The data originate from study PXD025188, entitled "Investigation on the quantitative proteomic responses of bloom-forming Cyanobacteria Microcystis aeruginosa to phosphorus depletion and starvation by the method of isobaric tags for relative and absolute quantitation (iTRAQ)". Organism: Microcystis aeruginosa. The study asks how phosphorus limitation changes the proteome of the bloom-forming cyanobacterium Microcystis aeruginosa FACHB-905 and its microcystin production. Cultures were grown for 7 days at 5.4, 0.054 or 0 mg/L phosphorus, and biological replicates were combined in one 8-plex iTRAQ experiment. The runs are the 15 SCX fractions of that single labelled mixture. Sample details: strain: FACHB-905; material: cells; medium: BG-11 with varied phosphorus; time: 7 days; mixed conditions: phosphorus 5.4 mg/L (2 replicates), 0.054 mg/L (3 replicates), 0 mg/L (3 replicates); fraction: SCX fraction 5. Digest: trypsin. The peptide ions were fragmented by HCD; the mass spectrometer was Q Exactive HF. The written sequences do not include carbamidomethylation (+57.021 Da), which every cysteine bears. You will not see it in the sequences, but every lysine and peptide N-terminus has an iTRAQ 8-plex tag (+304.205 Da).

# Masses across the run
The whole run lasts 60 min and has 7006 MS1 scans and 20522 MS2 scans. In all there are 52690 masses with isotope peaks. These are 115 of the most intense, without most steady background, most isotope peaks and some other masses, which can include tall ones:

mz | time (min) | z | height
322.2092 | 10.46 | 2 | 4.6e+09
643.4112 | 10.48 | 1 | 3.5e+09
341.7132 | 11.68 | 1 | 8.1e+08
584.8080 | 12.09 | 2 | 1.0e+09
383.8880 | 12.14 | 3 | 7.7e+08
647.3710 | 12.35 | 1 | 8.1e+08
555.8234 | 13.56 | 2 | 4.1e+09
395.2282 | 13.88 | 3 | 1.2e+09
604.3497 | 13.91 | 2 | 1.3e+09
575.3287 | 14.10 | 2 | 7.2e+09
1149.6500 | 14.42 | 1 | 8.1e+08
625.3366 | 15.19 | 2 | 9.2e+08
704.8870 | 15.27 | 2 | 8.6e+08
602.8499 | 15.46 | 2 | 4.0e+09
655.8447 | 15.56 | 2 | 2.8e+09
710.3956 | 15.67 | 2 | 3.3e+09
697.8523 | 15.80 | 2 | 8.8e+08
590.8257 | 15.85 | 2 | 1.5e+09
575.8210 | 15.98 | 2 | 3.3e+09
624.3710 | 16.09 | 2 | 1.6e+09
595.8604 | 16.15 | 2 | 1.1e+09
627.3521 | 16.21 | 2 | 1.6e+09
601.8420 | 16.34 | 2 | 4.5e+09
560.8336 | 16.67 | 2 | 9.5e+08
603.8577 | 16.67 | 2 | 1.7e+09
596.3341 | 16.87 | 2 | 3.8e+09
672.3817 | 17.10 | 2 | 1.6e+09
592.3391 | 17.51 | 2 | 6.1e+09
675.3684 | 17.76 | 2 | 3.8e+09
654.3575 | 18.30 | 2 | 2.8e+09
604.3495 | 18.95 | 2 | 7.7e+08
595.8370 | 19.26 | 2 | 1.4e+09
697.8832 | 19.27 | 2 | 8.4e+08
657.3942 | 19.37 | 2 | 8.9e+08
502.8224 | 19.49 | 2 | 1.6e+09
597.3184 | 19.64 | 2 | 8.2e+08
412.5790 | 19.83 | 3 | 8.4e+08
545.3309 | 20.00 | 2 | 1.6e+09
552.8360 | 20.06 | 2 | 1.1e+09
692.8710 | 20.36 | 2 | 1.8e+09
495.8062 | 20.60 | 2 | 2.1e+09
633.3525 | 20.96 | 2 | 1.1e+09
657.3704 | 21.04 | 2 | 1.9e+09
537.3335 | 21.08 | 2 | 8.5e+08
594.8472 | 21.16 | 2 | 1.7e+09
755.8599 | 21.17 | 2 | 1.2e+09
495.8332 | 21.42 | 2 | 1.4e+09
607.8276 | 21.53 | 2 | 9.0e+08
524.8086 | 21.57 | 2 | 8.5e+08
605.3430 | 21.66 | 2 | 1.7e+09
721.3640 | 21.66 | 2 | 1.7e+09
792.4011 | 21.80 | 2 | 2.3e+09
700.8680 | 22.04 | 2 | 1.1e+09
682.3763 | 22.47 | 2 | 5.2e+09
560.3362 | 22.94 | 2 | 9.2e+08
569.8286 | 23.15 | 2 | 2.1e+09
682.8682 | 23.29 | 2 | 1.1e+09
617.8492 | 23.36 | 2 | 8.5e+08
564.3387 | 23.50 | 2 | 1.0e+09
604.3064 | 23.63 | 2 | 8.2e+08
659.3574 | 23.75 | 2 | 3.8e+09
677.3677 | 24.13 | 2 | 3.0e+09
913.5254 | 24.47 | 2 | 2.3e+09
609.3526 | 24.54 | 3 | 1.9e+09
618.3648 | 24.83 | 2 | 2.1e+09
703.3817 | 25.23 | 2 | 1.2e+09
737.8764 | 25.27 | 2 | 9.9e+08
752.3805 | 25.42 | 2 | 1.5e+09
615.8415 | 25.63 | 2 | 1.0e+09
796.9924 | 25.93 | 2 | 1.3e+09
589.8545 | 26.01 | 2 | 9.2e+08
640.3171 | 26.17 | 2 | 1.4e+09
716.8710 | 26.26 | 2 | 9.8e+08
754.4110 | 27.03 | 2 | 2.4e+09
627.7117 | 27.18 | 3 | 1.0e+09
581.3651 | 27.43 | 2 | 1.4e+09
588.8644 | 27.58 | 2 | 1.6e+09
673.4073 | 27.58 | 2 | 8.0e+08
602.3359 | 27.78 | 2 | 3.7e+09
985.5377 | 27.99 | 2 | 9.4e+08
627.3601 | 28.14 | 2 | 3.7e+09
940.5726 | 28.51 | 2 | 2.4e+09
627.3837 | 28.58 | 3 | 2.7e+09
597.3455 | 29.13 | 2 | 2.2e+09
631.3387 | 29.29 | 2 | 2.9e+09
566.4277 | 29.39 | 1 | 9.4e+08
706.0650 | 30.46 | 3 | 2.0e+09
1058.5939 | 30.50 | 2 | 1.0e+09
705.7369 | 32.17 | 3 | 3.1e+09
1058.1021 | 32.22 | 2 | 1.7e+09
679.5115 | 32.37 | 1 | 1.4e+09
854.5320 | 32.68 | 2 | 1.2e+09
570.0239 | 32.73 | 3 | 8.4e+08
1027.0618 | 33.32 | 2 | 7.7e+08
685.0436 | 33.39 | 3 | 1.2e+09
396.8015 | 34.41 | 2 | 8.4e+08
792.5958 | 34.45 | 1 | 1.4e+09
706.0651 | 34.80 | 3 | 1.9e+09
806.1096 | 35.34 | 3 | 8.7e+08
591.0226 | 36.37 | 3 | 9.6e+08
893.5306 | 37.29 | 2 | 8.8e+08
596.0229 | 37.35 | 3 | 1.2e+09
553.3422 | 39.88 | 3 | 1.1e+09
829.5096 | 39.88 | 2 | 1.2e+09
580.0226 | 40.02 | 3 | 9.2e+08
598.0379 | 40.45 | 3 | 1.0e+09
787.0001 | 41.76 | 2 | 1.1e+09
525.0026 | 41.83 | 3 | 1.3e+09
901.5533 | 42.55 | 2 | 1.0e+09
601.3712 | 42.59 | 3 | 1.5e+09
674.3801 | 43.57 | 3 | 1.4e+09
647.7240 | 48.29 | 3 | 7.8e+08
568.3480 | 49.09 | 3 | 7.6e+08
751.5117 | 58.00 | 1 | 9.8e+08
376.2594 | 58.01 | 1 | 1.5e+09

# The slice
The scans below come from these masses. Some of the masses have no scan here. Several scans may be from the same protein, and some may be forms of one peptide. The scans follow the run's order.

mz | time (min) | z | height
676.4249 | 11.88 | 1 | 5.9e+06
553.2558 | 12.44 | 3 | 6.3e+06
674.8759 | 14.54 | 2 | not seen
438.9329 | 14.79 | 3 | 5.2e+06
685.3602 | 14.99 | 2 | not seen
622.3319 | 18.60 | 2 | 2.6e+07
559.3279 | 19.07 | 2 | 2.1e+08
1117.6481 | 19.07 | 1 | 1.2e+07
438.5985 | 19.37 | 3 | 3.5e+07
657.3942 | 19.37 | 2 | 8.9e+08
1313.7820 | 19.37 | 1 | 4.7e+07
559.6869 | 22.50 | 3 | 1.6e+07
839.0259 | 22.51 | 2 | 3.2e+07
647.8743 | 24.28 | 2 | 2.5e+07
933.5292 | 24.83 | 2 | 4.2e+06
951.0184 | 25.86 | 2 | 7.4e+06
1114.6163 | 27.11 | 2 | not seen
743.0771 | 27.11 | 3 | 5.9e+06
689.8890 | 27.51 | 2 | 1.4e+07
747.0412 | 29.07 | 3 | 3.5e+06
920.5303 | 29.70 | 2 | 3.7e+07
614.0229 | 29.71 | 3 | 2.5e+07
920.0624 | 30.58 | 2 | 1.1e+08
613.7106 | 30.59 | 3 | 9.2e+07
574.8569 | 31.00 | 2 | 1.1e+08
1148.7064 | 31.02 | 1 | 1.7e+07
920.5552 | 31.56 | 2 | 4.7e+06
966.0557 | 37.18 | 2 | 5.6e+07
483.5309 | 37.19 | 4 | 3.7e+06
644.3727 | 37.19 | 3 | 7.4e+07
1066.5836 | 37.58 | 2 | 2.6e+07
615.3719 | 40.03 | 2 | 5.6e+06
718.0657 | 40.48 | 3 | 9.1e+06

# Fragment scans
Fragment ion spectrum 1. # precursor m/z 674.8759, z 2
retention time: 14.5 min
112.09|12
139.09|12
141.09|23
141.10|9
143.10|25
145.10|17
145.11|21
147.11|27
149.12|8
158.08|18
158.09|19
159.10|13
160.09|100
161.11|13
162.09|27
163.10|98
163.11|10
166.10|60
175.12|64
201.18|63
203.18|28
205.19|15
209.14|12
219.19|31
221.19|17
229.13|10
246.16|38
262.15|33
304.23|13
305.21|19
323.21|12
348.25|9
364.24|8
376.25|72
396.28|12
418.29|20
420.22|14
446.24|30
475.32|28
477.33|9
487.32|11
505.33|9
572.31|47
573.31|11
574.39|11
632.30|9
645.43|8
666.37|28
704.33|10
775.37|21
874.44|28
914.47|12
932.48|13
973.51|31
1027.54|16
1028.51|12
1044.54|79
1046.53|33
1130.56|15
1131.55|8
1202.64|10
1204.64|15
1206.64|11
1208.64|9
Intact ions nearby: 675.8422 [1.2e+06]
Plausible peptides:
  AVVAANQESR (confidence 0.99)
Source protein: Glutamyl-tRNA reductase (hemA, B0JKN4)
Fragment assignments: 112.09 is imm(R-NH3), 158.09 is y1-NH3, 175.12 is y1, 262.15 is y2, 348.25 is a1, 376.25 is b1, 475.32 is b2, 574.39 is b3, 645.43 is b4, 666.37 is parent-NH3++, 704.33 is y6, 775.37 is y7, 874.44 is y8, 973.51 is y9

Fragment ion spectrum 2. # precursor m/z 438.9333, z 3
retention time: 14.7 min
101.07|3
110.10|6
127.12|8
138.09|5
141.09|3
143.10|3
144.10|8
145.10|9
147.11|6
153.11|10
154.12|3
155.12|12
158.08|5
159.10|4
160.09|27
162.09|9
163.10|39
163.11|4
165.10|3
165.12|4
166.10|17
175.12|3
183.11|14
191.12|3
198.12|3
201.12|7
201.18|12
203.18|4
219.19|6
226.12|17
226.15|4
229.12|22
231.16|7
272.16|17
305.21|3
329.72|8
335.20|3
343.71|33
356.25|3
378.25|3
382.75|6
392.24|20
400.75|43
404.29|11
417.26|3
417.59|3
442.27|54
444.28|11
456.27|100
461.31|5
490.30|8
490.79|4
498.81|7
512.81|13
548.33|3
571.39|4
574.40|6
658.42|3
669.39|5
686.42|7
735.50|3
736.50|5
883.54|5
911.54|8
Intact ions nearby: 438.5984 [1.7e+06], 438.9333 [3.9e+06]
Plausible peptides:
  RPQPQLATV isolated at M+1 (confidence 0.98)
Source protein: Ribulose-phosphate 3-epimerase (rpe, B0JKD7)
Fragment assignments: 101.07 is imm(Q), 201.12 is y2-H2O, 231.16 is b1++, 272.16 is y3-H2O, 335.20 is b3-NH3++, 343.71 is b3++, 392.24 is b4++, 456.27 is b5++, 461.31 is b1, 512.81 is b6++, 548.33 is b7++, 669.39 is b3-NH3, 686.42 is b3, 883.54 is a5, 911.54 is b5

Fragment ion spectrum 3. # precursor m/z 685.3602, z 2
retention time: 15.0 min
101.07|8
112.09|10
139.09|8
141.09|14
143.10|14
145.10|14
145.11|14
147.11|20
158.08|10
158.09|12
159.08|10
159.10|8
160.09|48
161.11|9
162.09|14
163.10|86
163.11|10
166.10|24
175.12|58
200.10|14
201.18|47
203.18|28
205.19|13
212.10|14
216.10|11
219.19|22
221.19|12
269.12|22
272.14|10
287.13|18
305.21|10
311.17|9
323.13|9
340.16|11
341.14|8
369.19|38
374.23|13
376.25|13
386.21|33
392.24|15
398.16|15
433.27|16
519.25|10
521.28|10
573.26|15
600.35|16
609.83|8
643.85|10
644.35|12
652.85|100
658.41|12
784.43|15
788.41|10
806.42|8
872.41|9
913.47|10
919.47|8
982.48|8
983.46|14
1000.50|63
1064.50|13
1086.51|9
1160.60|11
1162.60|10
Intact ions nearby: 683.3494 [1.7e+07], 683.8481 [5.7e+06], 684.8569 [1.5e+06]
Plausible peptides:
  SEM(+15.99)TTIPNR isolated at M+1 (confidence 0.99)
Source protein: Ribonuclease II (MAE_46880, B0JUR2)
Fragment assignments: 112.09 is imm(R-NH3), 158.09 is y1-NH3, 175.12 is y1, 272.14 is y2-NH3, 369.19 is y3-NH3, 386.21 is y3, 392.24 is b1, 521.28 is b2, 600.35 is y5, 652.85 is parent-CH4SO++, 784.43 is y7-CH4SO, 806.42 is b5-CH4SO, 913.47 is y8-CH4SO

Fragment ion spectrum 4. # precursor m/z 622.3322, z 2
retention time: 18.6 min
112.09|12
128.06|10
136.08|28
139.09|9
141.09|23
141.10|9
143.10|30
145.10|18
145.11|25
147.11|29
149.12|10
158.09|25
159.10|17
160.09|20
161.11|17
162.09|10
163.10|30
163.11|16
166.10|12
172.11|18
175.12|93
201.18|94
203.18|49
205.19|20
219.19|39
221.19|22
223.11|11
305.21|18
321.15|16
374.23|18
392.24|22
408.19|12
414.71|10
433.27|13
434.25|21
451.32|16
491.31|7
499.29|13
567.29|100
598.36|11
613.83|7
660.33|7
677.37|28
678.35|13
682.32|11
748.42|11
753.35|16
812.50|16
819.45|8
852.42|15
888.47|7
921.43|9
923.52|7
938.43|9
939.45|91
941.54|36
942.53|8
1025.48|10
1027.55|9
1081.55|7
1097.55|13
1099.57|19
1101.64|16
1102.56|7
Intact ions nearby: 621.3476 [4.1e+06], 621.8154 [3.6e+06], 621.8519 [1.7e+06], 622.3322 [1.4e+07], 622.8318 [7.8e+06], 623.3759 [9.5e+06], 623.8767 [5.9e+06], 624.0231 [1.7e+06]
Plausible peptides:
  SVADAASYR (confidence 0.99)
Source protein: Dihydroorotase (pyrC, B0JQJ1)
Fragment assignments: 112.09 is imm(R-NH3), 136.08 is imm(Y), 158.09 is y1-NH3, 175.12 is y1, 321.15 is y2-NH3, 392.24 is b1, 408.19 is y3-NH3, 491.31 is b2, 567.29 is y5, 613.83 is parent-NH3++, 677.37 is b4, 682.32 is y6, 748.42 is b5, 753.35 is y7, 819.45 is b6, 852.42 is y8, 888.47 is b7-H2O

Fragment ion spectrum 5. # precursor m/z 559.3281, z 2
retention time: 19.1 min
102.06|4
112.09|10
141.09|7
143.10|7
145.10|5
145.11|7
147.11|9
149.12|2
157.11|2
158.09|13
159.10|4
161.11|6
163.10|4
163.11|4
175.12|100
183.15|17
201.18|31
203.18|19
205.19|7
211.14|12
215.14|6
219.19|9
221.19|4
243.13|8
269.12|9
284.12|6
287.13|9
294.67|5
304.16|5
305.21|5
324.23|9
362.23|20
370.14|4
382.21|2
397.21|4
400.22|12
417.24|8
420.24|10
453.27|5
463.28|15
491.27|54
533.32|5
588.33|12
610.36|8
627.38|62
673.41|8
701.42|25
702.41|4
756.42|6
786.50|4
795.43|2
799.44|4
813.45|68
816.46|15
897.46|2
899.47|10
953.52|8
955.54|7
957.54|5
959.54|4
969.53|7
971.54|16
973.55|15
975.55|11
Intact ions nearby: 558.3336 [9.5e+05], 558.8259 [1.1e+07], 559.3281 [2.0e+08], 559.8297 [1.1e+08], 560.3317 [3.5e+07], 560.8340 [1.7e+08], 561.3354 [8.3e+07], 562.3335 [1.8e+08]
Plausible peptides:
  GEPILER (confidence 0.99)
Source protein: Putative restriction endonuclease domain-containing protein (MAE_43660, B0JT85)
Fragment assignments: 102.06 is imm(E), 112.09 is imm(R-NH3), 157.11 is y1-H2O, 158.09 is y1-NH3, 175.12 is y1, 183.15 is int. PI-CO, 211.14 is int. PI, 215.14 is int. LE-CO, 243.13 is int. LE, 287.13 is y2-NH3, 304.16 is y2, 305.21 is tag ion, 324.23 is int. PIL, 362.23 is b1, 400.22 is y3-NH3, 417.24 is y3, 453.27 is int. EPIL, 463.28 is a2, 491.27 is b2, 588.33 is b3, 610.36 is y5-NH3, 627.38 is y5, 673.41 is a4, 701.42 is b4, 756.42 is y6

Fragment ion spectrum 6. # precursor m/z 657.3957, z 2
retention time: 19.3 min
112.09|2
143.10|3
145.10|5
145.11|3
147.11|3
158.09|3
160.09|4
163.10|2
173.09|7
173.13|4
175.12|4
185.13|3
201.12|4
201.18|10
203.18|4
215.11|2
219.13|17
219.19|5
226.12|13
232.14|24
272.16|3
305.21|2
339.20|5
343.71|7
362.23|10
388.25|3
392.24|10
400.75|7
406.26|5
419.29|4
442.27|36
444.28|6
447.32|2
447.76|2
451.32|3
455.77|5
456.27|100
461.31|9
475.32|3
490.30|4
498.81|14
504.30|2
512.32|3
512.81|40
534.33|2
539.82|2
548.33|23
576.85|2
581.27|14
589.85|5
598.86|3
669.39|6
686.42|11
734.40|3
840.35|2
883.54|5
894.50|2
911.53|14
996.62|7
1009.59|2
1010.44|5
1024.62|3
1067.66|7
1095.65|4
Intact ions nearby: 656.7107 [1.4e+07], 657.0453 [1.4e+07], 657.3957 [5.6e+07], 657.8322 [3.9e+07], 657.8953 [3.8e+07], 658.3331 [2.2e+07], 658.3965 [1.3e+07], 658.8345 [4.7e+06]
Plausible peptides:
  RPQPQLATV (confidence 0.99)
Source protein: Ribulose-phosphate 3-epimerase (rpe, B0JKD7)
Fragment assignments: 112.09 is imm(R-NH3), 145.10 is int. AT-CO, 173.09 is int. AT, 185.13 is int. LA, 201.12 is y2-H2O, 219.13 is y2, 226.12 is int. PQ, 272.16 is y3-H2O, 305.21 is tag ion, 339.20 is int. PQL, 392.24 is b4++, 447.76 is b5-NH3++, 456.27 is b5++, 461.31 is b1, 504.30 is b6-NH3++, 512.81 is b6++, 539.82 is b7-NH3++, 548.33 is b7++, 589.85 is b8-H2O++, 598.86 is b8++, 669.39 is b3-NH3, 686.42 is b3, 883.54 is a5, 894.50 is b5-NH3, 911.53 is b5, 996.62 is a6, 1024.62 is b6, 1067.66 is a7, 1095.65 is b7

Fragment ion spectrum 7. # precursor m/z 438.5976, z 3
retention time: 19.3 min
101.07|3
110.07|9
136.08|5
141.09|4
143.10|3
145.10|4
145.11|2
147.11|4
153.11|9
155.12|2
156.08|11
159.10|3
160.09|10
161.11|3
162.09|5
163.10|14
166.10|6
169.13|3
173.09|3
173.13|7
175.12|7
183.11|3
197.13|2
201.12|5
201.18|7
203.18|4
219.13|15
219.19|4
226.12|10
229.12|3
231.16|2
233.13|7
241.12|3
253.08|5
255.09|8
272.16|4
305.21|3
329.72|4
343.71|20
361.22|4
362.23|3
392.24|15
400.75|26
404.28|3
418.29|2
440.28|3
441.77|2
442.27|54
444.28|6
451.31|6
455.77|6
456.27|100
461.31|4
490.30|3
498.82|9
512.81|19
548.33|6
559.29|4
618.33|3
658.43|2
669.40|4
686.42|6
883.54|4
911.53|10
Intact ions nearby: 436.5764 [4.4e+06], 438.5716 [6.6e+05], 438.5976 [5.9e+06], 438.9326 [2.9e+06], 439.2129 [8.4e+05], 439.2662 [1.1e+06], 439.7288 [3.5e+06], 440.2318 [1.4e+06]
The same neutral mass as scan 6, at another charge and at about the same time. The peaks in common include that scan's b1, b3, b4++, b5, b5++, b6++, b7++ and y2.
Plausible peptides:
  RPQPQLATV (confidence 0.99)
Source protein: Ribulose-phosphate 3-epimerase (rpe, B0JKD7)
Fragment assignments: 101.07 is imm(Q), 201.12 is y2-H2O, 219.13 is y2, 231.16 is b1++, 272.16 is y3-H2O, 305.21 is tag ion, 343.71 is b3++, 392.24 is b4++, 456.27 is b5++, 461.31 is b1, 512.81 is b6++, 548.33 is b7++, 658.43 is a3, 669.40 is b3-NH3, 686.42 is b3, 883.54 is a5, 911.53 is b5

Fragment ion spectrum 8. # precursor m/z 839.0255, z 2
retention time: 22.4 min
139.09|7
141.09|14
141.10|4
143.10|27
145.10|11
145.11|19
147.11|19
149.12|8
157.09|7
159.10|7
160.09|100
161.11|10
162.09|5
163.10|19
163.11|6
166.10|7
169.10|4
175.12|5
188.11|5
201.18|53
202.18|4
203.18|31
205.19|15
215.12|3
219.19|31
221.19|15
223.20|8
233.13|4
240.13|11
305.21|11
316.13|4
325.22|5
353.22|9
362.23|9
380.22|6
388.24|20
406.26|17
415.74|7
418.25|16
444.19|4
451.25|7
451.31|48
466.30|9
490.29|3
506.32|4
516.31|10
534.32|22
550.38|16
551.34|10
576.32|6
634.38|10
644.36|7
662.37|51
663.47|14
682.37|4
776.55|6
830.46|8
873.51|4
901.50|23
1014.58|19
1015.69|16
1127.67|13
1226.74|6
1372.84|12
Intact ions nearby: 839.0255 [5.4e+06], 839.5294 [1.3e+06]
Plausible peptides:
  TQQPAAILVK (confidence 0.99)
Source protein: Extracellular solute-binding protein (MAE_47420, B0JUW6)
Fragment assignments: 240.13 is int. PAA, 305.21 is tag ion, 353.22 is int. PAAI, 406.26 is b1, 451.31 is y1, 506.32 is a2, 516.31 is b2-H2O, 534.32 is b2, 550.38 is y2, 634.38 is a3, 644.36 is b3-H2O, 662.37 is b3, 663.47 is y3, 776.55 is y4, 830.46 is b5, 873.51 is a6, 901.50 is b6, 1014.58 is b7, 1015.69 is y7, 1127.67 is b8, 1226.74 is b9

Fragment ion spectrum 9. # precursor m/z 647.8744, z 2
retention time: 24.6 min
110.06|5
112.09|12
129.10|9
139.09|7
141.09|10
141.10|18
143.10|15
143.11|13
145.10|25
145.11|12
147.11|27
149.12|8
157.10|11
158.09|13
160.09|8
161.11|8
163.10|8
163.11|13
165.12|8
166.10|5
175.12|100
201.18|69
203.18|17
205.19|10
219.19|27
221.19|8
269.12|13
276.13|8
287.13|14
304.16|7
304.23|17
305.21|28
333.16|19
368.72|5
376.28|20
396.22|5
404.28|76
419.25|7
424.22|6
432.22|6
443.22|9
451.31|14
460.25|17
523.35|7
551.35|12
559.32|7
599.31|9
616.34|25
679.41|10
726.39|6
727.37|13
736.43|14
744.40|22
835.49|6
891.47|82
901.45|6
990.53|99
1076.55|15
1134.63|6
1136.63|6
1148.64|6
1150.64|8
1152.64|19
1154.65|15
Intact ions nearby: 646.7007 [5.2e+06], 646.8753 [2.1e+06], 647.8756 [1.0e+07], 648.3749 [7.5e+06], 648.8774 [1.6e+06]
Plausible peptides:
  VFQGVGVER (confidence 0.99)
Source protein: Large ribosomal subunit protein bL19 (rplS, B0JNQ1)
Fragment assignments: 112.09 is imm(R-NH3), 129.10 is int. GV-CO, 157.10 is int. GV, 158.09 is y1-NH3, 175.12 is y1, 276.13 is int. FQ, 287.13 is y2-NH3, 304.16 is y2, 305.21 is tag ion, 376.28 is a1, 404.28 is b1, 432.22 is int. FQGV, 443.22 is y4-NH3, 460.25 is y4, 523.35 is a2, 551.35 is b2, 559.32 is y5, 599.31 is y6-NH3, 616.34 is y6, 679.41 is b3, 726.39 is y7-H2O, 727.37 is y7-NH3, 736.43 is b4, 744.40 is y7, 835.49 is b5, 891.47 is y8

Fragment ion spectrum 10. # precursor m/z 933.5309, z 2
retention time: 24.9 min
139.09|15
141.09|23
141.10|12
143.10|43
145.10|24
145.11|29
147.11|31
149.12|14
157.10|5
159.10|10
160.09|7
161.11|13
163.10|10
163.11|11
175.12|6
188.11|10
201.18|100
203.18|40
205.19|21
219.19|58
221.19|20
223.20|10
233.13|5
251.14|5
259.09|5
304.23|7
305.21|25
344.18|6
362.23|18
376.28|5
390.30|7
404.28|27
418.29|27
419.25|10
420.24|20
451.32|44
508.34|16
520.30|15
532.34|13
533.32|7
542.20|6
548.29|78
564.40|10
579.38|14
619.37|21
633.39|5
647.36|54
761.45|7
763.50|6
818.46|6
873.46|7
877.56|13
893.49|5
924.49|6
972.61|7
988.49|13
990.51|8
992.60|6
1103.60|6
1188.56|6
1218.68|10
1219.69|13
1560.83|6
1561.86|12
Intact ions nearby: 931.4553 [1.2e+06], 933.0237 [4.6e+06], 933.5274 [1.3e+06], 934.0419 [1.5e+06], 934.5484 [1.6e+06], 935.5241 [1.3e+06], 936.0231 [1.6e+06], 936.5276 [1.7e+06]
Plausible peptides:
  GGEVPEN(+0.98)AEILK isolated at M+1 (confidence 0.90)
Source protein: Anthranilate phosphoribosyltransferase (trpD, B0JQ80)
Fragment assignments: 305.21 is tag ion, 362.23 is b1, 419.25 is b2, 451.32 is y1, 520.30 is a3, 542.20 is int. PEN(+0.98)AE, 548.29 is b3, 564.40 is y2, 619.37 is a4, 647.36 is b4, 873.46 is b6, 877.56 is y5, 988.49 is b7, 992.60 is y6, 1188.56 is b9, 1218.68 is y8, 1219.69 is y8 13C

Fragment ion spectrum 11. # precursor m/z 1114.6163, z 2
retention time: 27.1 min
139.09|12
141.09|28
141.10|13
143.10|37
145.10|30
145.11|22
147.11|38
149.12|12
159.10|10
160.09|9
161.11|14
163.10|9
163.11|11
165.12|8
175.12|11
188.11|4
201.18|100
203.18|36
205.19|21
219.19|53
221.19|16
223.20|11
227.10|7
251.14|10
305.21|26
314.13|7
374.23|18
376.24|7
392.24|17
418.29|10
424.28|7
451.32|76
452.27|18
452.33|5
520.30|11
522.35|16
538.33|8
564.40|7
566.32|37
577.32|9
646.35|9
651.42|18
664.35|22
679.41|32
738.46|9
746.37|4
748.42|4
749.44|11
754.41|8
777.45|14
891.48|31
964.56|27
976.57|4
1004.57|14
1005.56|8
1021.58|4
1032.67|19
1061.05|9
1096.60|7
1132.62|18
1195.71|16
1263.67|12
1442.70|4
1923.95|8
Plausible peptides:
  SQGSINIQMPESSIK isolated at M+1 (confidence 0.99)
Source protein: Ribonuclease II (MAE_46880, B0JUR2)
Fragment assignments: 305.21 is tag ion, 314.13 is int. PES, 392.24 is b1, 451.32 is y1, 520.30 is b2, 564.40 is y2, 577.32 is b3, 646.35 is b4-H2O, 664.35 is b4, 738.46 is y4, 749.44 is a5, 777.45 is b5, 891.48 is b6, 964.56 is y6, 976.57 is a7, 1004.57 is b7, 1132.62 is b8, 1263.67 is b9

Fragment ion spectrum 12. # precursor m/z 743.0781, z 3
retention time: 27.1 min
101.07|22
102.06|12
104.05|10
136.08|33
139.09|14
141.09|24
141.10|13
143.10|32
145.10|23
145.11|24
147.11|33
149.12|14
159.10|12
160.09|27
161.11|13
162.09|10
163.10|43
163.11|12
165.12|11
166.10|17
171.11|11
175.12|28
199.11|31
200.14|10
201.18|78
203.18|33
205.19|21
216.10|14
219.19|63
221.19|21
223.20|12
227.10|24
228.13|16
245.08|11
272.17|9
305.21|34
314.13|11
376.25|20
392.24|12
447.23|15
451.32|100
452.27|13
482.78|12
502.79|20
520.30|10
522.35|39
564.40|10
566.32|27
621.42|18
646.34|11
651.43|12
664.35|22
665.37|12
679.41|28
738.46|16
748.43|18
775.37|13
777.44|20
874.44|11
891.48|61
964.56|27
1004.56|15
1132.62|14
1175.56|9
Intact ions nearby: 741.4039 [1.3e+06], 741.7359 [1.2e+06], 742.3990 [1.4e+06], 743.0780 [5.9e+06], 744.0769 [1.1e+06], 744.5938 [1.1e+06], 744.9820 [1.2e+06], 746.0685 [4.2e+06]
Plausible peptides:
  SQGSINIQMPESSIK (confidence 0.99)
Source protein: Ribonuclease II (MAE_46880, B0JUR2)
Fragment assignments: 101.07 is imm(Q), 102.06 is imm(E), 104.05 is imm(M), 305.21 is tag ion, 314.13 is int. PES, 392.24 is b1, 451.32 is y1, 482.78 is y6++, 520.30 is b2, 564.40 is y2, 646.34 is b4-H2O, 651.43 is y3, 664.35 is b4, 738.46 is y4, 777.44 is b5, 891.48 is b6, 964.56 is y6, 1004.56 is b7, 1132.62 is b8

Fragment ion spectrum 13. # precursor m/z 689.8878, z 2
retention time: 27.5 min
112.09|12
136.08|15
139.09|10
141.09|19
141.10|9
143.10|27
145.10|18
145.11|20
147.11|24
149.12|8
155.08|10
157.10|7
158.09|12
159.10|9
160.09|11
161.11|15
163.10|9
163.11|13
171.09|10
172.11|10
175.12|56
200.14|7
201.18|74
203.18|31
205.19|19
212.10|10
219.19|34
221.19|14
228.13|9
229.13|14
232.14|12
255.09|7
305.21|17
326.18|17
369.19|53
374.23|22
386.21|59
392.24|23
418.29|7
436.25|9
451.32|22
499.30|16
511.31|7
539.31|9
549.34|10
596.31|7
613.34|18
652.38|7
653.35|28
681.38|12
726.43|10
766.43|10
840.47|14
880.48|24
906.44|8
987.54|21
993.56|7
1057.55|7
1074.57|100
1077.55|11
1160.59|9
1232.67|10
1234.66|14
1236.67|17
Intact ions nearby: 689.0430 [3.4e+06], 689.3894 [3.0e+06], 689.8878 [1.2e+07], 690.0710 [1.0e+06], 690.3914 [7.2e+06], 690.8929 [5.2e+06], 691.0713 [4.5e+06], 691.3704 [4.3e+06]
Plausible peptides:
  SFNINLPGGR (confidence 0.99)
Source protein: RND multidrug efflux transporter (MAE_37340, B0JNX6)
Fragment assignments: 112.09 is imm(R-NH3), 158.09 is y1-NH3, 175.12 is y1, 212.10 is int. PGG, 232.14 is y2, 369.19 is y4-NH3, 386.21 is y4, 392.24 is b1, 499.30 is y5, 511.31 is a2, 539.31 is b2, 596.31 is y6-NH3, 613.34 is y6, 653.35 is b3, 681.38 is parent-NH3++, 726.43 is y7, 766.43 is b4, 840.47 is y8, 880.48 is b5, 987.54 is y9, 993.56 is b6

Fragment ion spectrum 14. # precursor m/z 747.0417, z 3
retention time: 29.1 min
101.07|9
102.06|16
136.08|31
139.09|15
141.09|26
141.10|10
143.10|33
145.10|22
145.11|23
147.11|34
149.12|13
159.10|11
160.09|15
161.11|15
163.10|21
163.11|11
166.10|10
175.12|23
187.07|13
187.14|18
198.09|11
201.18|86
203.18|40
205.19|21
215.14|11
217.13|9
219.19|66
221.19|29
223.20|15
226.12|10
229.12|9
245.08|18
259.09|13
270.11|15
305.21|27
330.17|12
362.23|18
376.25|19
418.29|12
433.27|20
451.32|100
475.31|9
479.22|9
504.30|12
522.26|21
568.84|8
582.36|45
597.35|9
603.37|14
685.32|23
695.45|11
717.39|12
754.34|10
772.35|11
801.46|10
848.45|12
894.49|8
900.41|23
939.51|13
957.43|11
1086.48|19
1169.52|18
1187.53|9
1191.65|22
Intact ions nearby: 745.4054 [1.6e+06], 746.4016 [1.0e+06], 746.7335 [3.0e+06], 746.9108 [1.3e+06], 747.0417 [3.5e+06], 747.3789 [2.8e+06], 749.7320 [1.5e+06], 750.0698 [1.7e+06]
Plausible peptides:
  GCYSQGETIDELMK (confidence 0.99)
Source protein: HicB-like antitoxin of toxin-antitoxin system domain-containing protein (MAE_40070, B0JQW0)
Fragment assignments: 101.07 is imm(Q), 102.06 is imm(E), 136.08 is imm(Y), 305.21 is tag ion, 330.17 is int. TID, 362.23 is b1, 451.32 is y1, 522.26 is b2, 582.36 is y2, 685.32 is b3, 695.45 is y3, 754.34 is b4-H2O, 772.35 is b4, 900.41 is b5, 939.51 is y5, 957.43 is b6, 1086.48 is b7, 1169.52 is b8-H2O, 1187.53 is b8

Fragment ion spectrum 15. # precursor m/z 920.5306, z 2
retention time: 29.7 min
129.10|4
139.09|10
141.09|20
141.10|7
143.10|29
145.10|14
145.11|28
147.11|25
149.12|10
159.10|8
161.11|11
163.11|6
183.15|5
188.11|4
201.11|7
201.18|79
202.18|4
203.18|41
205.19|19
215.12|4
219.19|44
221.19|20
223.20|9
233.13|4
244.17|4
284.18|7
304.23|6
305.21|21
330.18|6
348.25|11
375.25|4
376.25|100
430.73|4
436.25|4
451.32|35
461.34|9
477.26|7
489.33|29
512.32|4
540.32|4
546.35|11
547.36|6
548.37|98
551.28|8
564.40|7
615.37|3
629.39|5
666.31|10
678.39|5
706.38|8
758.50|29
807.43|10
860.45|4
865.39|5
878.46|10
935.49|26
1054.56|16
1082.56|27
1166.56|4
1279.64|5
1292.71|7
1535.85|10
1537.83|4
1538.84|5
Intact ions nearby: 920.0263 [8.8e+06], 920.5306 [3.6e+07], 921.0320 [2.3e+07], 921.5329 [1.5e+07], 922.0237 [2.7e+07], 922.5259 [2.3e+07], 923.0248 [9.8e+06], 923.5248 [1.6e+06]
Plausible peptides:
  AIGCTAGFPLPK (confidence 0.99)
Source protein: Zn-dependent hydrolase (MAE_23320, B0JH02)
Fragment assignments: 305.21 is tag ion, 348.25 is a1, 376.25 is b1, 451.32 is y1, 461.34 is a2, 489.33 is b2, 546.35 is b3, 548.37 is y2, 678.39 is a4, 706.38 is b4, 758.50 is y4, 807.43 is b5, 860.45 is b6-H2O, 878.46 is b6, 935.49 is b7, 1054.56 is a8, 1082.56 is b8

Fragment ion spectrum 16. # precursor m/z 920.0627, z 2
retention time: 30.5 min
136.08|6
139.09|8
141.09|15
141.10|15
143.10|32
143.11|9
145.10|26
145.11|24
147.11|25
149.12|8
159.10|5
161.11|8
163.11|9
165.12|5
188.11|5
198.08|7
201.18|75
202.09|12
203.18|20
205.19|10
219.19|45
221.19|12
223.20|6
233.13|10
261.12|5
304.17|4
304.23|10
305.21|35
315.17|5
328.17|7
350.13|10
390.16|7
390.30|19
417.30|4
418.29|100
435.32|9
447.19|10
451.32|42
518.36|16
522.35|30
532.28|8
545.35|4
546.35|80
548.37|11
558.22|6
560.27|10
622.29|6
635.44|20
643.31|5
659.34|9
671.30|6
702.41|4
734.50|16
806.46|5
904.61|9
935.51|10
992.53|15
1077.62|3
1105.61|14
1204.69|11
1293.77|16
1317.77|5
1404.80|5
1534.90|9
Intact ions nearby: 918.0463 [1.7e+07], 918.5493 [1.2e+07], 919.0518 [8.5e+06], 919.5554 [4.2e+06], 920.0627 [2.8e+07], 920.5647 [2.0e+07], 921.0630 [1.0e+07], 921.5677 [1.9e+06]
Plausible peptides:
  IQPYEGIVIAK (confidence 0.99)
Source protein: Large ribosomal subunit protein bL19 (rplS, B0JNQ1)
Fragment assignments: 136.08 is imm(Y), 233.13 is int. PY-CO, 261.12 is int. PY, 305.21 is tag ion, 350.13 is int. YEG, 390.16 is int. PYE, 390.30 is a1, 418.29 is b1, 447.19 is int. PYEG, 451.32 is y1, 518.36 is a2, 522.35 is y2, 546.35 is b2, 560.27 is int. PYEGI, 635.44 is y3, 659.34 is int. PYEGIV, 702.41 is y10-H2O++, 734.50 is y4, 806.46 is b4, 904.61 is y6, 935.51 is b5, 992.53 is b6, 1077.62 is a7, 1105.61 is b7, 1204.69 is b8, 1293.77 is y9, 1317.77 is b9, 1404.80 is y10-NH3

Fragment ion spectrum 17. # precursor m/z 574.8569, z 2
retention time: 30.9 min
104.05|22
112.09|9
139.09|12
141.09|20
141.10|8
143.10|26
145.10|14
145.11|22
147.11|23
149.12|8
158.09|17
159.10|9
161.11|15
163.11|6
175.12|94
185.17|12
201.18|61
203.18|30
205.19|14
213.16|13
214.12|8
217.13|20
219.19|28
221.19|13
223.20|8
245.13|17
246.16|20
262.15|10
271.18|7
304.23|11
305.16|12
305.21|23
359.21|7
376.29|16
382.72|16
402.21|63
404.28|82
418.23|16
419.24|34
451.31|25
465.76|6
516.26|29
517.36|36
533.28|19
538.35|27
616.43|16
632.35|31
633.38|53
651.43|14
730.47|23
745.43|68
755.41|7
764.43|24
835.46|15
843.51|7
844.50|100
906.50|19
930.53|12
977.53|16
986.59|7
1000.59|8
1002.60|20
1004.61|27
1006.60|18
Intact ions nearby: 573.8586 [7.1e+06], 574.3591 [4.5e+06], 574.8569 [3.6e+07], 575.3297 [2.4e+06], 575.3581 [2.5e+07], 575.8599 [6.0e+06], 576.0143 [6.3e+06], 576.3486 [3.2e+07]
Plausible peptides:
  VLVNPFR (confidence 0.95)
Source protein: Zn-dependent hydrolase (MAE_23320, B0JH02)
Fragment assignments: 112.09 is imm(R-NH3), 158.09 is y1-NH3, 175.12 is y1, 305.16 is y2-NH3, 376.29 is a1, 402.21 is y3-NH3, 404.28 is b1, 419.24 is y3, 516.26 is y4-NH3, 517.36 is b2, 533.28 is y4, 616.43 is b3, 632.35 is y5, 730.47 is b4, 745.43 is y6

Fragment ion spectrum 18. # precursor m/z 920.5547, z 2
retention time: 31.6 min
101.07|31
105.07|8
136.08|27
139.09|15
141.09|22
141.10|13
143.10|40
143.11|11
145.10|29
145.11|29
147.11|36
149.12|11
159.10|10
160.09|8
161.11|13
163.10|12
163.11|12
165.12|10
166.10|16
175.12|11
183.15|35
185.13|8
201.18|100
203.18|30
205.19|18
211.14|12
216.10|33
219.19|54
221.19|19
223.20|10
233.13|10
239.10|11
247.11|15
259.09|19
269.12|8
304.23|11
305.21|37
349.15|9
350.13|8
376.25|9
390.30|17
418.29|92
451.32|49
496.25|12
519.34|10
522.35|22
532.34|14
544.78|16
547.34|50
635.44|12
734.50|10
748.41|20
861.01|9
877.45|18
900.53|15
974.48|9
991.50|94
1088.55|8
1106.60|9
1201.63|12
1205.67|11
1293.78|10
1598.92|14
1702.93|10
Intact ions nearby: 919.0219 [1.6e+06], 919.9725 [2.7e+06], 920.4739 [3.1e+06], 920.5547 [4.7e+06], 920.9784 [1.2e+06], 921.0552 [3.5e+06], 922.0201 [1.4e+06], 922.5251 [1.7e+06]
Relative to scan 16, this peptide measures about 0.98 Da heavier. Shared peaks include that scan's b1, y1, y2, y3, y4 and y9. Moved by the same mass: scan 16's b2 to 547.34, b7 to 1106.60, b8 to 1205.67.
Plausible peptides:
  IQ(+0.98)PYEGIVIAK (confidence 0.99)
Source protein: Large ribosomal subunit protein bL19 (rplS, B0JNQ1)
Fragment assignments: 136.08 is imm(Y), 305.21 is tag ion, 350.13 is int. YEG, 390.30 is a1, 418.29 is b1, 451.32 is y1, 519.34 is a2, 522.35 is y2, 547.34 is b2, 635.44 is y3, 734.50 is y4, 1106.60 is b7, 1205.67 is b8, 1293.78 is y9

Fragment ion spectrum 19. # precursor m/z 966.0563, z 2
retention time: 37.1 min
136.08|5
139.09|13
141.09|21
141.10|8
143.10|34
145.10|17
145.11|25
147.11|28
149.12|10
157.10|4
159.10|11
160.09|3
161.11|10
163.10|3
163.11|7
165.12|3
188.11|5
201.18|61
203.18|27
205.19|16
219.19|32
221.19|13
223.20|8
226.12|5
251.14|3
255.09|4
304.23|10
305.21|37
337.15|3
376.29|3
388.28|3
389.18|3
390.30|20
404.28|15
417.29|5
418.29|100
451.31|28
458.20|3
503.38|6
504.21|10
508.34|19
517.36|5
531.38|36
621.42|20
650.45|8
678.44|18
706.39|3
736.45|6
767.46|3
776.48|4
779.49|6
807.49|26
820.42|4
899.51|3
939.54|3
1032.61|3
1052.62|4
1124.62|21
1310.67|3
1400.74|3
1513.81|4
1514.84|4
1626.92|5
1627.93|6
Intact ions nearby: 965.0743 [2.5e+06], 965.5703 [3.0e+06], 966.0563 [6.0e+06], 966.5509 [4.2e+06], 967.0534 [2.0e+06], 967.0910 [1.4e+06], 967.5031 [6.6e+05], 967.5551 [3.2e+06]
Plausible peptides:
  ILFEPGAYDLGK (confidence 0.99)
Source protein: Zn-dependent hydrolase (MAE_23320, B0JH02)
Fragment assignments: 136.08 is imm(Y), 226.12 is int. PGA, 305.21 is tag ion, 389.18 is int. PGAY, 390.30 is a1, 418.29 is b1, 451.31 is y1, 503.38 is a2, 504.21 is int. PGAYD, 508.34 is y2, 531.38 is b2, 621.42 is y3, 650.45 is a3, 678.44 is b3, 736.45 is y4, 779.49 is a4, 807.49 is b4, 899.51 is y5, 1032.61 is b7, 1124.62 is y8, 1310.67 is b9, 1400.74 is y10, 1513.81 is y11

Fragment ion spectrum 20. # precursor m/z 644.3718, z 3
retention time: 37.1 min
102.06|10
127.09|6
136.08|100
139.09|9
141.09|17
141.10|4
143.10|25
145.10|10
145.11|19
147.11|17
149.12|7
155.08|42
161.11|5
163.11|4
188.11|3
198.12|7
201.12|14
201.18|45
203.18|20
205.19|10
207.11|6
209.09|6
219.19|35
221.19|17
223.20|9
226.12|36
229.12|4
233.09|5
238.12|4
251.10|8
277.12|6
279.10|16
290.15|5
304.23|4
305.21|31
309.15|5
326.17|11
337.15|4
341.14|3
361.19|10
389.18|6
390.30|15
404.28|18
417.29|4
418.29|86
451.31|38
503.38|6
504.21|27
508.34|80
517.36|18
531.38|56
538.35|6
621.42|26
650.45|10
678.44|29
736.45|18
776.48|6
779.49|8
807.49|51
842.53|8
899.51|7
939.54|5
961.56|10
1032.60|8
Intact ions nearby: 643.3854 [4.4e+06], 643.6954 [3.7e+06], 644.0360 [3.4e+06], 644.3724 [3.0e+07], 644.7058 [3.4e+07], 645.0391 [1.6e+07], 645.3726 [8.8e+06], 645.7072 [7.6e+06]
Same neutral mass as scan 19, at another charge and at about the same time. Recurring here: scan 19's b3, b4, b7, y1, y2, y3, y4 and y5.
Plausible peptides:
  ILFEPGAYDLGK (confidence 0.99)
Source protein: Zn-dependent hydrolase (MAE_23320, B0JH02)
Fragment assignments: 102.06 is imm(E), 127.09 is int. PG-CO, 136.08 is imm(Y), 155.08 is int. PG, 201.12 is int. DL-CO, 226.12 is int. PGA, 229.12 is int. DL, 251.10 is int. YD-CO, 277.12 is int. FE, 279.10 is int. YD, 305.21 is tag ion, 389.18 is int. PGAY, 390.30 is a1, 418.29 is b1, 451.31 is y1, 503.38 is a2, 504.21 is int. PGAYD, 508.34 is y2, 531.38 is b2, 621.42 is y3, 650.45 is a3, 678.44 is b3, 736.45 is y4, 779.49 is a4, 807.49 is b4, 899.51 is y5, 961.56 is b6, 1032.60 is b7

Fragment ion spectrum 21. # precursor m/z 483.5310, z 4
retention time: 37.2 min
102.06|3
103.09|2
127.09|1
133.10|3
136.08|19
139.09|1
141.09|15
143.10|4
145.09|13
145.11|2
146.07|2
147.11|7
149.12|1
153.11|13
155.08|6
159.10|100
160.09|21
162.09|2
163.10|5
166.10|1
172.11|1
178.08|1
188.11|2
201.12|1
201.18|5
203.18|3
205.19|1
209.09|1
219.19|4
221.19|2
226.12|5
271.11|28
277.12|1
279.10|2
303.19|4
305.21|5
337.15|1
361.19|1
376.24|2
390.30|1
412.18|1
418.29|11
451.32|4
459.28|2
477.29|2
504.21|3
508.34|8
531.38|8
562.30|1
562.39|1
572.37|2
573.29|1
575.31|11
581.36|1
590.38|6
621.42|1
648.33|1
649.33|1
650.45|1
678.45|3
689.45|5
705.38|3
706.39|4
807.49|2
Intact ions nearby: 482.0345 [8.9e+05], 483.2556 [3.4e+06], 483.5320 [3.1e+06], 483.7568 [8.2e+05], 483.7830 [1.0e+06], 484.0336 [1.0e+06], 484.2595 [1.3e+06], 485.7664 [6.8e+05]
The same neutral mass as scan 20, at another charge and at about the same time. Shared peaks include that scan's b1, b2, b3, b4, y1, y2 and y3.
Plausible peptides:
  ILFEPGAYDLGK (confidence 0.99)
Source protein: Zn-dependent hydrolase (MAE_23320, B0JH02)
Fragment assignments: 102.06 is imm(E), 136.08 is imm(Y), 305.21 is tag ion, 390.30 is a1, 418.29 is b1, 451.32 is y1, 508.34 is y2, 531.38 is b2, 621.42 is y3, 650.45 is a3, 678.45 is b3, 807.49 is b4

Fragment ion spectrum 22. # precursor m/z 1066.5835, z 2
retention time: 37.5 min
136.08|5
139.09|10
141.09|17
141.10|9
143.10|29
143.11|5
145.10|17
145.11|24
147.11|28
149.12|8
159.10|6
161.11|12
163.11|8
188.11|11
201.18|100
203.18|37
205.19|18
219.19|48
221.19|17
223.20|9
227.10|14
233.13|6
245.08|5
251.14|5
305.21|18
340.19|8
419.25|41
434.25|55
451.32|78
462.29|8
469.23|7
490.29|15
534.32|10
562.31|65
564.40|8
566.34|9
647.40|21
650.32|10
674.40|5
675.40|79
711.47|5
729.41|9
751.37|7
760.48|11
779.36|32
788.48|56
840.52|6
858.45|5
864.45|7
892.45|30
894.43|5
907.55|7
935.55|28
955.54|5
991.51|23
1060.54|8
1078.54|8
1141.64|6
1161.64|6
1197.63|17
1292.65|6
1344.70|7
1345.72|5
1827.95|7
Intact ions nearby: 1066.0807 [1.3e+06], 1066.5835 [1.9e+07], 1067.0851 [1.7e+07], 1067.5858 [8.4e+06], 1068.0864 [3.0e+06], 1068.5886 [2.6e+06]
Plausible peptides:
  NACELVSVDEFLK (confidence 0.90)
Source protein: Zn-dependent hydrolase (MAE_23320, B0JH02)
Fragment assignments: 305.21 is tag ion, 419.25 is b1, 451.32 is y1, 462.29 is a2, 490.29 is b2, 562.31 is y7-H2O++, 564.40 is y2, 650.32 is b3, 711.47 is y3, 751.37 is a4, 779.36 is b4, 840.52 is y4, 864.45 is a5, 892.45 is b5, 955.54 is y5, 991.51 is b6, 1060.54 is b7-H2O, 1078.54 is b7, 1141.64 is y7, 1292.65 is b9

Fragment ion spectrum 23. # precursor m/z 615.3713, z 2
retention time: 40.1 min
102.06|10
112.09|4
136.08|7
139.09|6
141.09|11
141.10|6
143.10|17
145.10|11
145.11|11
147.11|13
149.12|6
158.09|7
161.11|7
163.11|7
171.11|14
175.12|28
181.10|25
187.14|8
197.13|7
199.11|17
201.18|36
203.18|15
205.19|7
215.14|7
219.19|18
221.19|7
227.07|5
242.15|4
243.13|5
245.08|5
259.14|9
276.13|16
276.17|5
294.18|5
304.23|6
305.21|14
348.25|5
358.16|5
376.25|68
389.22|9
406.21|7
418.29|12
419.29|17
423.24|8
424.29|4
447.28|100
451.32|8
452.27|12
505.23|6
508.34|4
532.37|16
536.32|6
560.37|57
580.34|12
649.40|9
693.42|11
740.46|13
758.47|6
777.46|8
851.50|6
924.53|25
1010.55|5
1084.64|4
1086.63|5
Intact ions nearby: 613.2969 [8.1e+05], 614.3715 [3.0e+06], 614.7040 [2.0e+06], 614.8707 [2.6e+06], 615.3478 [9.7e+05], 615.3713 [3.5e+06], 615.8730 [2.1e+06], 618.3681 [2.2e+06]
Plausible peptides:
  FQLIFTR isolated at M+1 (confidence 0.99)
Source protein: RND multidrug efflux transporter (MAE_37340, B0JNX6)
Fragment assignments: 112.09 is imm(R-NH3), 158.09 is y1-NH3, 175.12 is y1, 259.14 is y2-NH3, 276.17 is y2, 406.21 is y3-NH3, 423.24 is y3, 424.29 is a1, 536.32 is y4, 580.34 is b2, 649.40 is y5, 693.42 is b3, 777.46 is y6

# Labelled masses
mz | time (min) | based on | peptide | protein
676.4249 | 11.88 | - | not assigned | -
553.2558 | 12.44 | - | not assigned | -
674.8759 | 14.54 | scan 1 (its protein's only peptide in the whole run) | AVVAANQESR | hemA (rests on one peptide)
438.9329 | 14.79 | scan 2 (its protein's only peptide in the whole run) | RPQPQLATV isolated at M+1 | rpe (rests on one peptide)
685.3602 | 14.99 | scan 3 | SEM(+15.99)TTIPNR isolated at M+1 | Ribonuclease II (B0JUR2)
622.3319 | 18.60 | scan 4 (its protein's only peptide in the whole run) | SVADAASYR | pyrC (rests on one peptide)
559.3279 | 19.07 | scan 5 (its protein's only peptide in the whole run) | GEPILER | Putative restriction endonuclease domain-containing protein (B0JT85) (rests on one peptide)
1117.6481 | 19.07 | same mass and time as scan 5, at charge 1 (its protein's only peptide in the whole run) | GEPILER | Putative restriction endonuclease domain-containing protein (B0JT85) (rests on one peptide)
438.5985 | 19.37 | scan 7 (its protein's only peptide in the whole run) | RPQPQLATV | rpe (rests on one peptide)
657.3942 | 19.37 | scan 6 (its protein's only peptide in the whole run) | RPQPQLATV | rpe (rests on one peptide)
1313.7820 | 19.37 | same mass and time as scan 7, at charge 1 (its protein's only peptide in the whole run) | RPQPQLATV | rpe (rests on one peptide)
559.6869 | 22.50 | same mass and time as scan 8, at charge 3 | TQQPAAILVK | Extracellular solute-binding protein (B0JUW6)
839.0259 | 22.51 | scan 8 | TQQPAAILVK | Extracellular solute-binding protein (B0JUW6)
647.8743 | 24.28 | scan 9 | VFQGVGVER | rplS
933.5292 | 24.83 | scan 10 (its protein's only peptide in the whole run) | GGEVPEN(+0.98)AEILK isolated at M+1 | trpD (rests on one peptide)
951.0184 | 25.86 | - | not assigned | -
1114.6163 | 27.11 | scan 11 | SQGSINIQMPESSIK isolated at M+1 | Ribonuclease II (B0JUR2)
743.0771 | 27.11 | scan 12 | SQGSINIQMPESSIK | Ribonuclease II (B0JUR2)
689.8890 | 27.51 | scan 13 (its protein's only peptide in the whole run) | SFNINLPGGR | RND multidrug efflux transporter (B0JNX6) (rests on one peptide)
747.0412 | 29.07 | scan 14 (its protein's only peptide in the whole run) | GCYSQGETIDELMK | HicB-like antitoxin of toxin-antitoxin system domain-containing protein (B0JQW0) (rests on one peptide)
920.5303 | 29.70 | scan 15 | AIGCTAGFPLPK | Zn-dependent hydrolase (B0JH02)
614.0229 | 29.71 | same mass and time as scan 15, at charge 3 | AIGCTAGFPLPK | Zn-dependent hydrolase (B0JH02)
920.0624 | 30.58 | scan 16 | IQPYEGIVIAK | rplS
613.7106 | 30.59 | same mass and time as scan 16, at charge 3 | IQPYEGIVIAK | rplS
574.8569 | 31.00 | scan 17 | VLVNPFR | Zn-dependent hydrolase (B0JH02)
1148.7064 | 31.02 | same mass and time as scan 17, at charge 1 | VLVNPFR | Zn-dependent hydrolase (B0JH02)
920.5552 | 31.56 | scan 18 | IQ(+0.98)PYEGIVIAK | rplS
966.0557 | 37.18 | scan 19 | ILFEPGAYDLGK | Zn-dependent hydrolase (B0JH02)
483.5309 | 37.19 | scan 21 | ILFEPGAYDLGK | Zn-dependent hydrolase (B0JH02)
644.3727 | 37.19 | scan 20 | ILFEPGAYDLGK | Zn-dependent hydrolase (B0JH02)
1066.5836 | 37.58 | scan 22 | NACELVSVDEFLK | Zn-dependent hydrolase (B0JH02)
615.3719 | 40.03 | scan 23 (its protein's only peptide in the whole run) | FQLIFTR isolated at M+1 | RND multidrug efflux transporter (B0JNX6) (rests on one peptide)
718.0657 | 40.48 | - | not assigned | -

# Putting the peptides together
- Scans 3, 11 and 12: 2 peptides of Ribonuclease II (MAE_46880, B0JUR2). These scans cover residues 420-434 and 513-521 of its 671 residues.
- Scans 9, 16 and 18: 2 peptides of Large ribosomal subunit protein bL19 (rplS, B0JNQ1). These scans cover residues 42-52 and 66-74 of its 120 residues.
- Scans 13 and 23: 2 peptides of RND multidrug efflux transporter (MAE_37340, B0JNX6). These scans cover residues 211-220 and 318-324 of its 1021 residues.
- Scans 15, 17, 19, 20, 21 and 22: 4 peptides of Zn-dependent hydrolase (MAE_23320, B0JH02). These scans cover residues 62-80, 107-118 and 216-228 of its 269 residues.